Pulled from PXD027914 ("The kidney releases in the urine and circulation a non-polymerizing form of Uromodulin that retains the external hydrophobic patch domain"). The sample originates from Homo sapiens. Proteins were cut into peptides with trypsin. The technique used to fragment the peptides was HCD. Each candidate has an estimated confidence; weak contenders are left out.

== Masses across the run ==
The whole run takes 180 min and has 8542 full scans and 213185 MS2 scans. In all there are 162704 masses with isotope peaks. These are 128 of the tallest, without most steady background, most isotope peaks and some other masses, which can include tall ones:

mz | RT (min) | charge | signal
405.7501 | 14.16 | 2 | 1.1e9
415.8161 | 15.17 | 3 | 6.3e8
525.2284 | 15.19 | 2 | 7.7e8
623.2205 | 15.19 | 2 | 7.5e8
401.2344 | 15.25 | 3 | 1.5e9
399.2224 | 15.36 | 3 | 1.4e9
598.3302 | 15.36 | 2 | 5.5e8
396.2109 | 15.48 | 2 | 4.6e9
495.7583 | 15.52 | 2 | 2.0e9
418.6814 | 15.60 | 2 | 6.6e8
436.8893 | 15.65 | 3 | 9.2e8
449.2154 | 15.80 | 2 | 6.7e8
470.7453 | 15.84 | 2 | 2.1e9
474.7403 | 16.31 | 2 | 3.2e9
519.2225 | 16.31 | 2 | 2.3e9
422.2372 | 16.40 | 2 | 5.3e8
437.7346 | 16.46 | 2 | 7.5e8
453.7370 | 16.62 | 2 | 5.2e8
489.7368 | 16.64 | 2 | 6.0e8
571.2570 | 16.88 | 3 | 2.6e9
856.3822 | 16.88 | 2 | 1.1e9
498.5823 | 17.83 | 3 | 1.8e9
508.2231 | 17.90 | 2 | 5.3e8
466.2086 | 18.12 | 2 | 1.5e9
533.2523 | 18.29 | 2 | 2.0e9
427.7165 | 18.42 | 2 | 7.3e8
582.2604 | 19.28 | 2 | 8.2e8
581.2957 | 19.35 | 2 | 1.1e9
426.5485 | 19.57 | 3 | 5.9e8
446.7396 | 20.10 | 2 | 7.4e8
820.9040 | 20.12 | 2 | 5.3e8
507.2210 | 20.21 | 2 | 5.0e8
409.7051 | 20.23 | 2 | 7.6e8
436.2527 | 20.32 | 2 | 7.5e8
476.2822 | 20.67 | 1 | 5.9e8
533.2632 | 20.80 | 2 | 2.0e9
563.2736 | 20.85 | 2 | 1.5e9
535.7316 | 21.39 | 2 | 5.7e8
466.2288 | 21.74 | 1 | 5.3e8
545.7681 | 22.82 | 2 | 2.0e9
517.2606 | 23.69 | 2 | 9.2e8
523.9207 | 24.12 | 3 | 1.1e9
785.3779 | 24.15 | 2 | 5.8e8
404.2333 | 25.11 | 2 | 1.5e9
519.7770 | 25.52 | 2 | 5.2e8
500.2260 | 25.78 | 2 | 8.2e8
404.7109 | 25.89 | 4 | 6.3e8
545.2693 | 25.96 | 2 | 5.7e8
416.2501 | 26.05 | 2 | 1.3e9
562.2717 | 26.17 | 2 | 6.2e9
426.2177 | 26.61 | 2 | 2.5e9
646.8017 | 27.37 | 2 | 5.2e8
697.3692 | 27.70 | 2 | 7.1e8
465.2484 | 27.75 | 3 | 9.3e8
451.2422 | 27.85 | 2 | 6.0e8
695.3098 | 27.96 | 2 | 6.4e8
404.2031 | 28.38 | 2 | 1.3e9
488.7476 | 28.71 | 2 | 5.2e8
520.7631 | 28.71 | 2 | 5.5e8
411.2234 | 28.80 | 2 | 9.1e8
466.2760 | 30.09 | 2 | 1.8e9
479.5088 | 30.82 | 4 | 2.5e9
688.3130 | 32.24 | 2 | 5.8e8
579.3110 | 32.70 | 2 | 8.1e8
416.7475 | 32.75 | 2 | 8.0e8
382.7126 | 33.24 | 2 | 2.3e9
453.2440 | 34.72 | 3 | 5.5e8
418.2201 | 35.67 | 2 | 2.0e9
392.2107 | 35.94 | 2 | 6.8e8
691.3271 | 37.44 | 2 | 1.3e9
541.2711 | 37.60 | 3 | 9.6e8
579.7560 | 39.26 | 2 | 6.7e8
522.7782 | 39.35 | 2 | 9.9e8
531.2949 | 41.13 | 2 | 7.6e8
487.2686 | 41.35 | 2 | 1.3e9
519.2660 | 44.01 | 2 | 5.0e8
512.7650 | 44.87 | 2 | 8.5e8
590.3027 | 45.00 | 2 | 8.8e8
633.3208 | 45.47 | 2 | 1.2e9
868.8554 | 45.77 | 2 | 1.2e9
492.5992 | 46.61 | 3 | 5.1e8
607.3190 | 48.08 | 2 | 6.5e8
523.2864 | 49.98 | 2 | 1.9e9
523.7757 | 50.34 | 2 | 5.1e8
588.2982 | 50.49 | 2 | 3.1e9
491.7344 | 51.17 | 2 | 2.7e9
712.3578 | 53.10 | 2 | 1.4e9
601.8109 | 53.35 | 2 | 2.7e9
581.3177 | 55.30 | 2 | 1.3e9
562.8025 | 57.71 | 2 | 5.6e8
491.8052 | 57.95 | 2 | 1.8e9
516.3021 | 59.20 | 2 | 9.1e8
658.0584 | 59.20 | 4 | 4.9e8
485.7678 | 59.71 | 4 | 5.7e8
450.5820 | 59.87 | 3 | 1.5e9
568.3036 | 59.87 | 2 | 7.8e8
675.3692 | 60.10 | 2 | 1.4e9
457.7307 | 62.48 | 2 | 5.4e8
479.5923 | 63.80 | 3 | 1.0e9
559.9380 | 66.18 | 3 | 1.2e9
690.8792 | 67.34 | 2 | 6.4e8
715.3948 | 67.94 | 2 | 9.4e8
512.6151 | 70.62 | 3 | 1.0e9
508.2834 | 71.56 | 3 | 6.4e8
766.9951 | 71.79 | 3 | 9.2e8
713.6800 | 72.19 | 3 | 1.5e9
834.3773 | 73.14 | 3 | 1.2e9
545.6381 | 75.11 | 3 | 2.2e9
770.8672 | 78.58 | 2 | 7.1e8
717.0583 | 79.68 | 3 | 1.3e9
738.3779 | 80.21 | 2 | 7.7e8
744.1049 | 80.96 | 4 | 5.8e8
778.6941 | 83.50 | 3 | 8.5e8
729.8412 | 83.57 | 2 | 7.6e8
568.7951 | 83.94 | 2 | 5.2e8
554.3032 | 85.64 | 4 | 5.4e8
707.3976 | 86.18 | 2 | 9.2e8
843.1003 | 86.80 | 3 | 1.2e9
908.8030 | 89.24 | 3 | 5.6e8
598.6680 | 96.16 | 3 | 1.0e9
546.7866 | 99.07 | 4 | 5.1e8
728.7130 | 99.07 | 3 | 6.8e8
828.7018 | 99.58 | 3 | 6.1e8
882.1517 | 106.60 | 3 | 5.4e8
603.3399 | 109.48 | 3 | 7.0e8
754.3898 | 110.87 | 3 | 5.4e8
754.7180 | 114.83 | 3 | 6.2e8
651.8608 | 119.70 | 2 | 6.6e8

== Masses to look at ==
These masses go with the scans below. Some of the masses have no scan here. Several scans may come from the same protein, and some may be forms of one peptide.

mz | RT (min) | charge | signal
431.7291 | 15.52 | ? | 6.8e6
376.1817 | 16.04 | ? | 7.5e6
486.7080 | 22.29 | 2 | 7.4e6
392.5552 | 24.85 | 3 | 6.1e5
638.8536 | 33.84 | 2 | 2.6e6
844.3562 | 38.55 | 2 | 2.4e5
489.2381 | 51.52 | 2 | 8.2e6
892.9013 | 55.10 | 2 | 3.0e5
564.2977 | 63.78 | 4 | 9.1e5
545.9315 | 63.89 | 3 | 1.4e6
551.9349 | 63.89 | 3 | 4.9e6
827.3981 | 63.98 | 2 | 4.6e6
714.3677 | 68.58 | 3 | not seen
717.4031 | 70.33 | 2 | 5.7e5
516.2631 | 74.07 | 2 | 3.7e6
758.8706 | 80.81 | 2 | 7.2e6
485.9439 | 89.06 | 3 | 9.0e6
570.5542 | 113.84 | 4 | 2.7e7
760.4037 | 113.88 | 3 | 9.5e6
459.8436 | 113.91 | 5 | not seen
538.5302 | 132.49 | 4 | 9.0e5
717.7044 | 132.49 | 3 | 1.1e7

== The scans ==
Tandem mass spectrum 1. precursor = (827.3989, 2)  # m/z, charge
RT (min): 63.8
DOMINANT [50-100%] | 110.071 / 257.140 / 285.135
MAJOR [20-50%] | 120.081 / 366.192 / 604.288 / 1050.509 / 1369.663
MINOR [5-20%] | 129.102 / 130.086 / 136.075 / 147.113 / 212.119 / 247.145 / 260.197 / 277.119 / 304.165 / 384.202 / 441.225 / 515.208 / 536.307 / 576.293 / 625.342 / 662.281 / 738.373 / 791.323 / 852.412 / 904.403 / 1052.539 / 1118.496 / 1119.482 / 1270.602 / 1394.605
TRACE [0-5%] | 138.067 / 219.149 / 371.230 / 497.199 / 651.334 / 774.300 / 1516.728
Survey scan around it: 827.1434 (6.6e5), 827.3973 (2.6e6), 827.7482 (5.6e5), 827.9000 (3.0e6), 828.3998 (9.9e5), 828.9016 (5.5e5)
Top hit: HFVGYPTNSDFELK
Conf.: 0.99
Ion assignments:
- 110.071: imm H
- 120.081: imm F
- 129.102: y1-H2O
- 130.086: y1-NH3
- 136.075: imm Y
- 147.113: y1
- 219.149: FV-CO internal
- 247.145: FV internal
- 257.140: a2
- 260.197: y2
- 277.119: FE internal
- 285.135: b2
- 304.165: FVG internal
- 366.192: b3-H2O
- 371.230: y3-H2O
- 384.202: b3
- 441.225: b4
- 515.208: PTNSD internal
- 536.307: y4
- 576.293: a5
- 604.288: b5
- 651.334: y5
- 662.281: PTNSDF internal
- 738.373: y6
- 852.412: y7
- 1050.509: y9
- 1118.496: b10
- 1270.602: y11
- 1369.663: y12
- 1394.605: b12
- 1516.728: y13

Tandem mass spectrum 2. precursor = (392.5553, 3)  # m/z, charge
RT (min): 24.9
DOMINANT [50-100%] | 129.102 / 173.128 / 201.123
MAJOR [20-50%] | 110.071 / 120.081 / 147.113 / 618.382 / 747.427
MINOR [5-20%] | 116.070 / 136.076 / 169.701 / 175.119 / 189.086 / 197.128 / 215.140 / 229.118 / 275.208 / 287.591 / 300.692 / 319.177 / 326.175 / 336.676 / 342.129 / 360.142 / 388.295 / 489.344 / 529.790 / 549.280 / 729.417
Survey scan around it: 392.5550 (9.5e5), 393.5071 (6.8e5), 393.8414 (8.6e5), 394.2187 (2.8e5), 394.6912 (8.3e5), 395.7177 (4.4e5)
Top hit: VESLEETLKK
Conf.: 0.99
Ion assignments:
- 129.102: y1-H2O
- 147.113: y1
- 201.123: a2
- 229.118: b2
- 275.208: y2
- 300.692: y5-H2O++
- 342.129: EET-H2O internal
- 360.142: EET internal
- 388.295: y3
- 489.344: y4
- 529.790: y9-H2O++
- 618.382: y5
- 729.417: y6-H2O
- 747.427: y6

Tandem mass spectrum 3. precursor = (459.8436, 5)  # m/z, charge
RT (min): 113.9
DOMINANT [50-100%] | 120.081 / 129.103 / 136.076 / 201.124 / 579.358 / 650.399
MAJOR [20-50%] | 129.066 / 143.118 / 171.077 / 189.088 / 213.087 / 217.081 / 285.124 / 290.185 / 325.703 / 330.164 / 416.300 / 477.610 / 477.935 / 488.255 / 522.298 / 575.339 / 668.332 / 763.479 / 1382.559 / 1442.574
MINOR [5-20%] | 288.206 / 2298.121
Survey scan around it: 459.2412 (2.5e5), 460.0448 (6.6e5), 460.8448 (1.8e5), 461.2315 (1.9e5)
Top hit: TDLEM[+15.9949]QIEGLKEELAYLRK
Conf.: 0.90
Ion assignments:
- 129.103: y1-H2O
- 136.076: imm Y
- 189.088: a2
- 217.081: b2
- 290.185: y4++
- 325.703: y5++
- 330.164: b3
- 416.300: y3
- 575.339: y9++
- 579.358: y4
- 650.399: y5
- 763.479: y6

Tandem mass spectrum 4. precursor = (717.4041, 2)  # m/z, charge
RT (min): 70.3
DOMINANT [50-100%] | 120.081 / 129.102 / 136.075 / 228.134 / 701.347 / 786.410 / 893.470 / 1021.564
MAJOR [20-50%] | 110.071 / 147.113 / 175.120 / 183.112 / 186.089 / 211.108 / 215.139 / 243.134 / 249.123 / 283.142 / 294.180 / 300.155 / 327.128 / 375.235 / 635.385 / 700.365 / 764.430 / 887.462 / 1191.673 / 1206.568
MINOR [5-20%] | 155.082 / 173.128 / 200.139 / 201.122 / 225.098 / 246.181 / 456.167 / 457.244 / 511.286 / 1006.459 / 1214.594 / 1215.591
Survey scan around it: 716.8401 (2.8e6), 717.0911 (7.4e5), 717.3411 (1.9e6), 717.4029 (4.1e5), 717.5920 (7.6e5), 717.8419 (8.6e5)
Top hit: IEGLKEELAYLR
Conf.: 0.99
Ion assignments:
- 136.075: imm Y
- 175.120: y1
- 215.139: a2
- 243.134: b2
- 300.155: b3
- 511.286: y8++
- 635.385: y5
- 764.430: y6
- 893.470: y7
- 1021.564: y8
- 1191.673: y10

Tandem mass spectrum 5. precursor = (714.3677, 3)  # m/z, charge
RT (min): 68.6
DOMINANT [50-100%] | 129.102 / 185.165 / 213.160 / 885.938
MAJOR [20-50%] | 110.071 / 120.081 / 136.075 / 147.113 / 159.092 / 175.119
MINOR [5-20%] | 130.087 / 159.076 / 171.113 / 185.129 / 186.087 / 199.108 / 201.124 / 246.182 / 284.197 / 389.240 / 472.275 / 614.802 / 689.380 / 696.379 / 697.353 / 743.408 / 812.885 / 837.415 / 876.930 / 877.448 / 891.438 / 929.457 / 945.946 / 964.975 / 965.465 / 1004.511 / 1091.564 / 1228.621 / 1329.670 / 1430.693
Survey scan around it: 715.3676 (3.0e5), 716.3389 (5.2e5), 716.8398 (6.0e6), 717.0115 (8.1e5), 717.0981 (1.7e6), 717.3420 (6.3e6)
Top hit: VLASPGWTTHSISDGKDLEK
Conf.: 0.99
Ion assignments:
- 110.071: imm H
- 129.102: y1-H2O
- 130.087: y1-NH3
- 147.113: y1
- 159.076: AS internal
- 159.092: imm W
- 185.129: LA internal
- 185.165: a2
- 201.124: SI internal
- 213.160: b2
- 284.197: b3
- 389.240: y3
- 614.802: y11++
- 689.380: y6
- 837.415: y15++
- 876.930: b17++
- 885.938: y16++
- 891.438: y8
- 929.457: y17++
- 964.975: y18++
- 1004.511: y9
- 1091.564: y10
- 1228.621: y11
- 1329.670: y12
- 1430.693: y13

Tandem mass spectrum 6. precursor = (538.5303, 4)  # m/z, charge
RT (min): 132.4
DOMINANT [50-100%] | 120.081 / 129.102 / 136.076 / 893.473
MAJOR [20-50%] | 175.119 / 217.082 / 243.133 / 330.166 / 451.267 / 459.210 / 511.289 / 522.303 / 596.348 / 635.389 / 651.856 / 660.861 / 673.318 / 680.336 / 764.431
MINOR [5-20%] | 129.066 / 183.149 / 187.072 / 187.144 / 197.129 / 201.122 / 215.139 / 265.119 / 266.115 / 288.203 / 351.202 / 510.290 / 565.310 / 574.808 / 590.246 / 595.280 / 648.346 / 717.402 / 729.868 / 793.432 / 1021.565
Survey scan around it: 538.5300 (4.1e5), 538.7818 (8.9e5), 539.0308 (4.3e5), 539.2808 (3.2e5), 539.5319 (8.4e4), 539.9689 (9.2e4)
Against scan 4, the neutral mass is about 717.30 Da heavier. The peaks in common include scan 4's y1, y5, y6, y7, y8 and y8++.
Top hit: TDLEMQIEGLKEELAYLR
Conf.: 0.99
Ion assignments:
- 136.076: imm Y
- 175.119: y1
- 187.072: EG internal
- 215.139: LE-CO internal
- 217.082: b2
- 243.133: LE internal
- 288.203: y2
- 330.166: b3
- 451.267: y3
- 459.210: b4
- 511.289: y8++
- 522.303: y4
- 590.246: b5
- 635.389: y5
- 651.856: y11-H2O++
- 660.861: y11++
- 717.402: y12++
- 764.431: y6
- 893.473: y7
- 1021.565: y8

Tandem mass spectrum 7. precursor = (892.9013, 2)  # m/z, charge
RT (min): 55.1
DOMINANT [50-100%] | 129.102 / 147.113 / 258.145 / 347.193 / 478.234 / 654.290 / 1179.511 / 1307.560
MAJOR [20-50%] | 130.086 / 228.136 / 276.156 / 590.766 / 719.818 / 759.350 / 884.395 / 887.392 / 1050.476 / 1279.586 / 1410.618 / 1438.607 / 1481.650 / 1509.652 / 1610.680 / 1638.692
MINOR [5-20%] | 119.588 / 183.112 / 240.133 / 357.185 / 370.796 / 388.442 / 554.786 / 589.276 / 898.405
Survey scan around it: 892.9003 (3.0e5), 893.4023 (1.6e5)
Top hit: LNEMRDQYEQMAEK
Conf.: 0.99
Ion assignments:
- 129.102: y1-H2O
- 130.086: y1-NH3
- 147.113: y1
- 228.136: b2
- 258.145: y2-H2O
- 276.156: y2
- 347.193: y3
- 478.234: y4
- 589.276: y5-NH3
- 654.290: b10++
- 719.818: b11++
- 759.350: b6
- 884.395: prec-NH3++
- 887.392: b7
- 898.405: y7
- 1050.476: b8
- 1179.511: b9
- 1279.586: y10-H2O
- 1307.560: b10
- 1410.618: y11-H2O
- 1438.607: b11
- 1481.650: a12
- 1509.652: b12
- 1638.692: b13

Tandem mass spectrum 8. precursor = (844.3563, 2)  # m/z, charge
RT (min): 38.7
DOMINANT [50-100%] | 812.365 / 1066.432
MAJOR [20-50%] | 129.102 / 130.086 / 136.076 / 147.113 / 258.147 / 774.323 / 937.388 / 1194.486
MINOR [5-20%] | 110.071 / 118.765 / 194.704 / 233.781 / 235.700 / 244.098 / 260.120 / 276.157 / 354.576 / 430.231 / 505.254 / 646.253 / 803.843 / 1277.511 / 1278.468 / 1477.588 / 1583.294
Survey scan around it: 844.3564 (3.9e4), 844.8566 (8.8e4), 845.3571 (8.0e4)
Top hit: NEMRDQYEQM[+15.9949]AEK
Conf.: 0.99
Ion assignments:
- 129.102: y1-H2O
- 130.086: y1-NH3
- 136.076: imm Y
- 147.113: y1
- 258.147: y2-H2O
- 276.157: y2
- 430.231: y4-CH4SO
- 774.323: b6
- 812.365: prec-CH4SO++
- 937.388: b7
- 1066.432: b8
- 1194.486: b9

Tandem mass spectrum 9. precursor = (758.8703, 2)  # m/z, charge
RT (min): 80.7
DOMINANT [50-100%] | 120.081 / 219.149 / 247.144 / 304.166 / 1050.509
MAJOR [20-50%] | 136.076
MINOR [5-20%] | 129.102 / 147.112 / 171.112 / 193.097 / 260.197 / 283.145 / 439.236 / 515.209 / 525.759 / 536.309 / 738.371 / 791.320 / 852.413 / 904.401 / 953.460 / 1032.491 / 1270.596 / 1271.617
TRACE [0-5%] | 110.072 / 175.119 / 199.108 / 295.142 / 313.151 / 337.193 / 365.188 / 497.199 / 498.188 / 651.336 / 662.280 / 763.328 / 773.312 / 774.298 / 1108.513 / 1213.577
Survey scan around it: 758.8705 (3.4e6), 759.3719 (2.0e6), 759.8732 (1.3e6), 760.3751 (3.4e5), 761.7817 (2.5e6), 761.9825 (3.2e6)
Relative to scan 1, this peptide measures about 137.06 Da lighter. The peaks in common include that scan's y1, y2, y4, y5, y6, y7, y9 and y11. Moved by the same mass: scan 1's b3 to 247.144 (b2 here), b4 to 304.166 (b3 here).
Top hit: FVGYPTNSDFELK
Conf.: 0.99
Ion assignments:
- 120.081: imm F
- 129.102: y1-H2O
- 136.076: imm Y
- 147.112: y1
- 171.112: PT-CO internal
- 199.108: PT internal
- 219.149: a2
- 247.144: b2
- 260.197: y2
- 295.142: PTN-H2O internal
- 304.166: b3
- 313.151: PTN internal
- 515.209: PTNSD internal
- 525.759: y9++
- 536.309: y4
- 651.336: y5
- 662.280: PTNSDF internal
- 738.371: y6
- 852.413: y7
- 953.460: y8
- 1032.491: y9-H2O
- 1050.509: y9
- 1213.577: y10
- 1270.596: y11

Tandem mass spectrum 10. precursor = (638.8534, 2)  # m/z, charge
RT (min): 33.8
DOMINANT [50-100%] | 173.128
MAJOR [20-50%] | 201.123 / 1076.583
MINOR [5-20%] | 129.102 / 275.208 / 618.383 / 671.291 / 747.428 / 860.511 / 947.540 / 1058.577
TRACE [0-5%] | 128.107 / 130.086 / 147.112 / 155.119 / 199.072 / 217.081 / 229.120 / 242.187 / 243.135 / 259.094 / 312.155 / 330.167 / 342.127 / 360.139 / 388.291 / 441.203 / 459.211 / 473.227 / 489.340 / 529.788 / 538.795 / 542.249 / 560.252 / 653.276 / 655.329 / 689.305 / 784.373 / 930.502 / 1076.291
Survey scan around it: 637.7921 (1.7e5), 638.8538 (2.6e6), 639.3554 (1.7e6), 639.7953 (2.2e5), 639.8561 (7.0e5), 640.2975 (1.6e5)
Against scan 2, the neutral mass is about 101.05 Da heavier. Shared peaks include that scan's y1, y2, y3, y4, y5 and y6. Shifted by that mass: that scan's b2 to 330.167 (b3 here).
Top hit: TVESLEETLKK
Conf.: 0.99
Ion assignments:
- 129.102: y1-H2O
- 130.086: y1-NH3
- 147.112: y1
- 173.128: a2
- 199.072: ES-H2O internal
- 201.123: b2
- 217.081: ES internal
- 229.120: VE internal
- 242.187: LK internal
- 243.135: LE internal
- 259.094: EE internal
- 275.208: y2
- 312.155: b3-H2O
- 330.167: b3
- 360.139: EET internal
- 388.291: y3
- 459.211: ESLE internal
- 473.227: LEET internal
- 489.340: y4
- 529.788: y9-H2O++
- 538.795: y9++
- 618.383: y5
- 747.428: y6
- 860.511: y7
- 947.540: y8
- 1058.577: y9-H2O
- 1076.583: y9

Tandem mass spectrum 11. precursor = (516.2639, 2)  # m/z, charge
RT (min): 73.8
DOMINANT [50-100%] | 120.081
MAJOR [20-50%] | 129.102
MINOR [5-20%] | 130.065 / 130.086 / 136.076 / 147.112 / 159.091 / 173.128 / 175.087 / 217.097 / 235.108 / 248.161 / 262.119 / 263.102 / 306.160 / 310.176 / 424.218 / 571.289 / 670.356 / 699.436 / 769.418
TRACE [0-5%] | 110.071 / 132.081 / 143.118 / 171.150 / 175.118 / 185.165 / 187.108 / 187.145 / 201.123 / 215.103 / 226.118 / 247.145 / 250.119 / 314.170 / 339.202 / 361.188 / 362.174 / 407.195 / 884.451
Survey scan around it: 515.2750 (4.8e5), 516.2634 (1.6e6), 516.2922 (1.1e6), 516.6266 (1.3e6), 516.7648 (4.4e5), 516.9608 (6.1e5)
Top hit: FDVVFNYK
Conf.: 0.99
Ion assignments:
- 120.081: imm F
- 129.102: y1-H2O
- 130.086: y1-NH3
- 136.076: imm Y
- 147.112: y1
- 187.108: DV-CO internal
- 215.103: DV internal
- 235.108: a2
- 247.145: VF internal
- 262.119: FN internal
- 263.102: b2
- 310.176: y2
- 314.170: DVV internal
- 361.188: VFN internal
- 362.174: b3
- 407.195: y3-NH3
- 424.218: y3
- 571.289: y4
- 670.356: y5
- 769.418: y6
- 884.451: y7

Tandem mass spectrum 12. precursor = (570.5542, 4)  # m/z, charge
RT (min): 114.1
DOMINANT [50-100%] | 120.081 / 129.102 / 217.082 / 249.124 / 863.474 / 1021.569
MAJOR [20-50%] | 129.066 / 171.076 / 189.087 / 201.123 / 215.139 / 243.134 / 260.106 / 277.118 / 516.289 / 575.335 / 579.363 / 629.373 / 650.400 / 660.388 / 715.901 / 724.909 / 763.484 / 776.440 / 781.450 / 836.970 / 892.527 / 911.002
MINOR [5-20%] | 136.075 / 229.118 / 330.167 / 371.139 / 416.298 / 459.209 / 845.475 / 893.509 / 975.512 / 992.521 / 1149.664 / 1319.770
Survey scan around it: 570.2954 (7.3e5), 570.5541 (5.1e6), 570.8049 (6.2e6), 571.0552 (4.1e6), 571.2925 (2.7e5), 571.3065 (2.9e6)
Against scan 3, this peptide measures about 15.99 Da lighter. The peaks in common include scan 3's b2, b3, y3, y4, y5, y6 and y9++.
Top hit: TDLEMQIEGLKEELAYLRK
Conf.: 0.99
Ion assignments:
- 129.102: y1-H2O
- 136.075: imm Y
- 189.087: a2
- 201.123: DL-CO internal
- 215.139: LE-CO internal
- 217.082: b2
- 229.118: DL internal
- 243.134: LE internal
- 260.106: MQ internal
- 330.167: b3
- 416.298: y3
- 459.209: b4
- 575.335: y9++
- 579.363: y4
- 650.400: y5
- 660.388: y11++
- 715.901: y12-H2O++
- 724.909: y12++
- 763.484: y6
- 781.450: y13++
- 836.970: y14-NH3++
- 845.475: y14++
- 892.527: y7
- 911.002: y15++
- 1021.569: y8
- 1149.664: y9
- 1319.770: y11

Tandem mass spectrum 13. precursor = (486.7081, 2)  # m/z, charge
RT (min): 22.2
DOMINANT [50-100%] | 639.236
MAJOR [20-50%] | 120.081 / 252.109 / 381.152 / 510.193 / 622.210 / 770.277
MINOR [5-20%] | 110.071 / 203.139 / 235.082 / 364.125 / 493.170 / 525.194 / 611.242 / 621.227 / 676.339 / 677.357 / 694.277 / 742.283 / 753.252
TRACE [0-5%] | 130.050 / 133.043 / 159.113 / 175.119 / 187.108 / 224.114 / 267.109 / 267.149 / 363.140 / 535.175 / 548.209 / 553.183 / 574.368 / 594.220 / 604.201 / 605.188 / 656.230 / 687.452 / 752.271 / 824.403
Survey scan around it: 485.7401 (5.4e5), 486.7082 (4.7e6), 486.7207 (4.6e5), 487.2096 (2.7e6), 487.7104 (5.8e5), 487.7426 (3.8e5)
Top hit: NHEEEMLA
Conf.: 0.98
Ion assignments:
- 110.071: imm H
- 203.139: y2
- 224.114: a2
- 235.082: b2-NH3
- 252.109: b2
- 267.109: HE internal
- 363.140: b3-H2O
- 364.125: b3-NH3
- 381.152: b3
- 493.170: b4-NH3
- 510.193: b4
- 525.194: HEEE internal
- 611.242: a5
- 621.227: b5-H2O
- 622.210: b5-NH3
- 639.236: b5
- 742.283: a6
- 752.271: b6-H2O
- 753.252: b6-NH3
- 770.277: b6

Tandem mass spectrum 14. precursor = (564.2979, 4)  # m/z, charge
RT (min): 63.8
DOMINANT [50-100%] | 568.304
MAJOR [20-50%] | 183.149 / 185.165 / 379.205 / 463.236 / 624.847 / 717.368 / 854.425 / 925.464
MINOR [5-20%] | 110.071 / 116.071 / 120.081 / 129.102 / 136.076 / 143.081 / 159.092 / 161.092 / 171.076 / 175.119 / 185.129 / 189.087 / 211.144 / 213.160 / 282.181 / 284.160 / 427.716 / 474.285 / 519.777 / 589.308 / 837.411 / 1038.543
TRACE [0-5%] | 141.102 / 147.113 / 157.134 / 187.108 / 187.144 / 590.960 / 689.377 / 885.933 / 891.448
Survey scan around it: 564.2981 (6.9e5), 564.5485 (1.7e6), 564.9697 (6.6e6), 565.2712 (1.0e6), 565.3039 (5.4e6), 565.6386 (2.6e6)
Against scan 5, the neutral mass is about 113.08 Da heavier. Recurring here: that scan's y1, y6, y8, y15++ and y16++.
Top hit: IVLASPGWTTHSISDGKDLEK
Conf.: 0.85
Not ruled out: none of these, 0.15
Ion assignments:
- 110.071: imm H
- 129.102: y1-H2O
- 147.113: y1
- 159.092: imm W
- 185.165: a2
- 213.160: b2
- 590.960: y16+++
- 689.377: y6
- 837.411: y15++
- 885.933: y16++
- 891.448: y8

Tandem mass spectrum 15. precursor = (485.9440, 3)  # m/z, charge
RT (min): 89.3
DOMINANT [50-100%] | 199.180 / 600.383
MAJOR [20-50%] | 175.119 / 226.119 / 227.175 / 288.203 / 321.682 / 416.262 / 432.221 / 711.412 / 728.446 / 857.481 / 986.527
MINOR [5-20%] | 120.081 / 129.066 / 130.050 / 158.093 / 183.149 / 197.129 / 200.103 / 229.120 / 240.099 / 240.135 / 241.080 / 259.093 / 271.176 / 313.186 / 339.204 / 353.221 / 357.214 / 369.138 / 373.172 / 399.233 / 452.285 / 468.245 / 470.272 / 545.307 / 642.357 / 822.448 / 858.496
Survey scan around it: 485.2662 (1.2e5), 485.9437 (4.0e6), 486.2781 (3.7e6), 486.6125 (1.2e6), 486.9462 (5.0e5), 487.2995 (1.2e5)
Top hit: LIGSVEEQLAQLR
Conf.: 0.99
Ion assignments:
- 158.093: y1-NH3
- 175.119: y1
- 199.180: a2
- 200.103: AQ internal
- 227.175: b2
- 229.120: VE internal
- 241.080: EE-H2O internal
- 259.093: EE internal
- 271.176: y2-NH3
- 288.203: y2
- 313.186: QLA internal
- 353.221: b4-H2O
- 357.214: IGSV internal
- 373.172: GSVE internal
- 399.233: y3-NH3
- 416.262: y3
- 452.285: b5-H2O
- 470.272: y4-NH3
- 600.383: y5
- 711.412: y6-NH3
- 728.446: y6
- 857.481: y7
- 986.527: y8

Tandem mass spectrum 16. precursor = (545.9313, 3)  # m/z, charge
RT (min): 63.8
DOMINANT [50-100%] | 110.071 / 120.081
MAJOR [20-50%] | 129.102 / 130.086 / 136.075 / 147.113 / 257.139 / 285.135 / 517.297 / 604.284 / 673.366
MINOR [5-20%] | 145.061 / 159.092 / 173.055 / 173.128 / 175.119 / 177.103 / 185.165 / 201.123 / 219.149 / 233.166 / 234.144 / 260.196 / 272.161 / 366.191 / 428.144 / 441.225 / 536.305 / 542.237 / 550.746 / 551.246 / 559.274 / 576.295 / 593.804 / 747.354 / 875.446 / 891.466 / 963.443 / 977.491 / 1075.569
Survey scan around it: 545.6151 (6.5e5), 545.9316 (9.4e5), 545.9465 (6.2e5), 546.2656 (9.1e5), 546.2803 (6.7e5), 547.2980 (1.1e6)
Top hit: HFVGYPT[-18.0106]NSDFELK
Conf.: 0.15
Not ruled out: HFVGYPTNS[-18.0106]DFELK, 0.15; HFVGYPTNSD[-18.0106]FELK, 0.10; none of these, 0.60
The fragments leave the site open.
Ion assignments for the first candidate:
- 110.071: imm H
- 120.081: imm F
- 129.102: y1-H2O
- 130.086: y1-NH3
- 136.075: imm Y
- 147.113: y1
- 257.139: a2
- 260.196: y2
- 285.135: b2
- 366.191: b3-H2O
- 441.225: b4
- 536.305: y4
- 542.237: b10-NH3++
- 550.746: b10++
- 551.246: b10++ M+1
- 576.295: a5
- 604.284: b5

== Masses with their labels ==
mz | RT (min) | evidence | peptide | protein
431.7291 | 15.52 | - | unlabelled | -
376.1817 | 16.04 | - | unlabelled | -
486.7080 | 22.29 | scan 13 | NHEEEMLA | KRT16 (or a close relative), a contaminant
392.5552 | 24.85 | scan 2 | VESLEETLKK | PTGR1
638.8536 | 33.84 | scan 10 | TVESLEETLKK | PTGR1
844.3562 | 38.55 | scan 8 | NEMRDQYEQM[+15.9949]AEK | KRT16 (or a close relative), a contaminant
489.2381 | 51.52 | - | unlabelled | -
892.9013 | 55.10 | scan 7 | LNEMRDQYEQMAEK | KRT16 (or a close relative), a contaminant
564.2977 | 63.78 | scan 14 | IVLASPGWTTHSISDGKDLEK | PTGR1
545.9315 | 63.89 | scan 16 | HFVGYPT[-18.0106]NSDFELK (only a guess) | PTGR1, if the peptide is right
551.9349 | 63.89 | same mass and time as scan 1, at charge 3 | HFVGYPTNSDFELK | PTGR1
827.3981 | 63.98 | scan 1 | HFVGYPTNSDFELK | PTGR1
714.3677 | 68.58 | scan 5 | VLASPGWTTHSISDGKDLEK | PTGR1
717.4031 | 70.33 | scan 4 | IEGLKEELAYLR | KRT16 (or a close relative), a contaminant
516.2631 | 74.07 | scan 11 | FDVVFNYK | PTGR1
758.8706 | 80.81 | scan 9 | FVGYPTNSDFELK | PTGR1
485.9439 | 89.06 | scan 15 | LIGSVEEQLAQLR | KRT16 (or a close relative), a contaminant
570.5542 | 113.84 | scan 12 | TDLEMQIEGLKEELAYLRK | KRT16 (or a close relative), a contaminant
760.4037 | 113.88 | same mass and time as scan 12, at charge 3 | TDLEMQIEGLKEELAYLRK | KRT16 (or a close relative), a contaminant
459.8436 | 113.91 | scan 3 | TDLEM[+15.9949]QIEGLKEELAYLRK | KRT16 (or a close relative), a contaminant
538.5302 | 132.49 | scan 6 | TDLEMQIEGLKEELAYLR | KRT16 (or a close relative), a contaminant
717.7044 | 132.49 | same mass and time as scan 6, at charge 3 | TDLEMQIEGLKEELAYLR | KRT16 (or a close relative), a contaminant

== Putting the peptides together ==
- Scans 1, 2, 5, 9, 10, 11 and 14: 7 peptides of Prostaglandin reductase 1 (PTGR1, Q14914). These scans cover residues 12-25, 84-104 and 187-205 of its 329 residues. Scan 16 may belong here too.
- Scans 3, 4, 6, 7, 8, 12, 13 and 15: 7 peptides of Keratin, type I cytoskeletal 16 (KRT16, P08779), a common contaminant. These scans cover residues 235-261, 286-299 and 378-390 of its 473 residues. 1 of the peptides could also come from a close relative.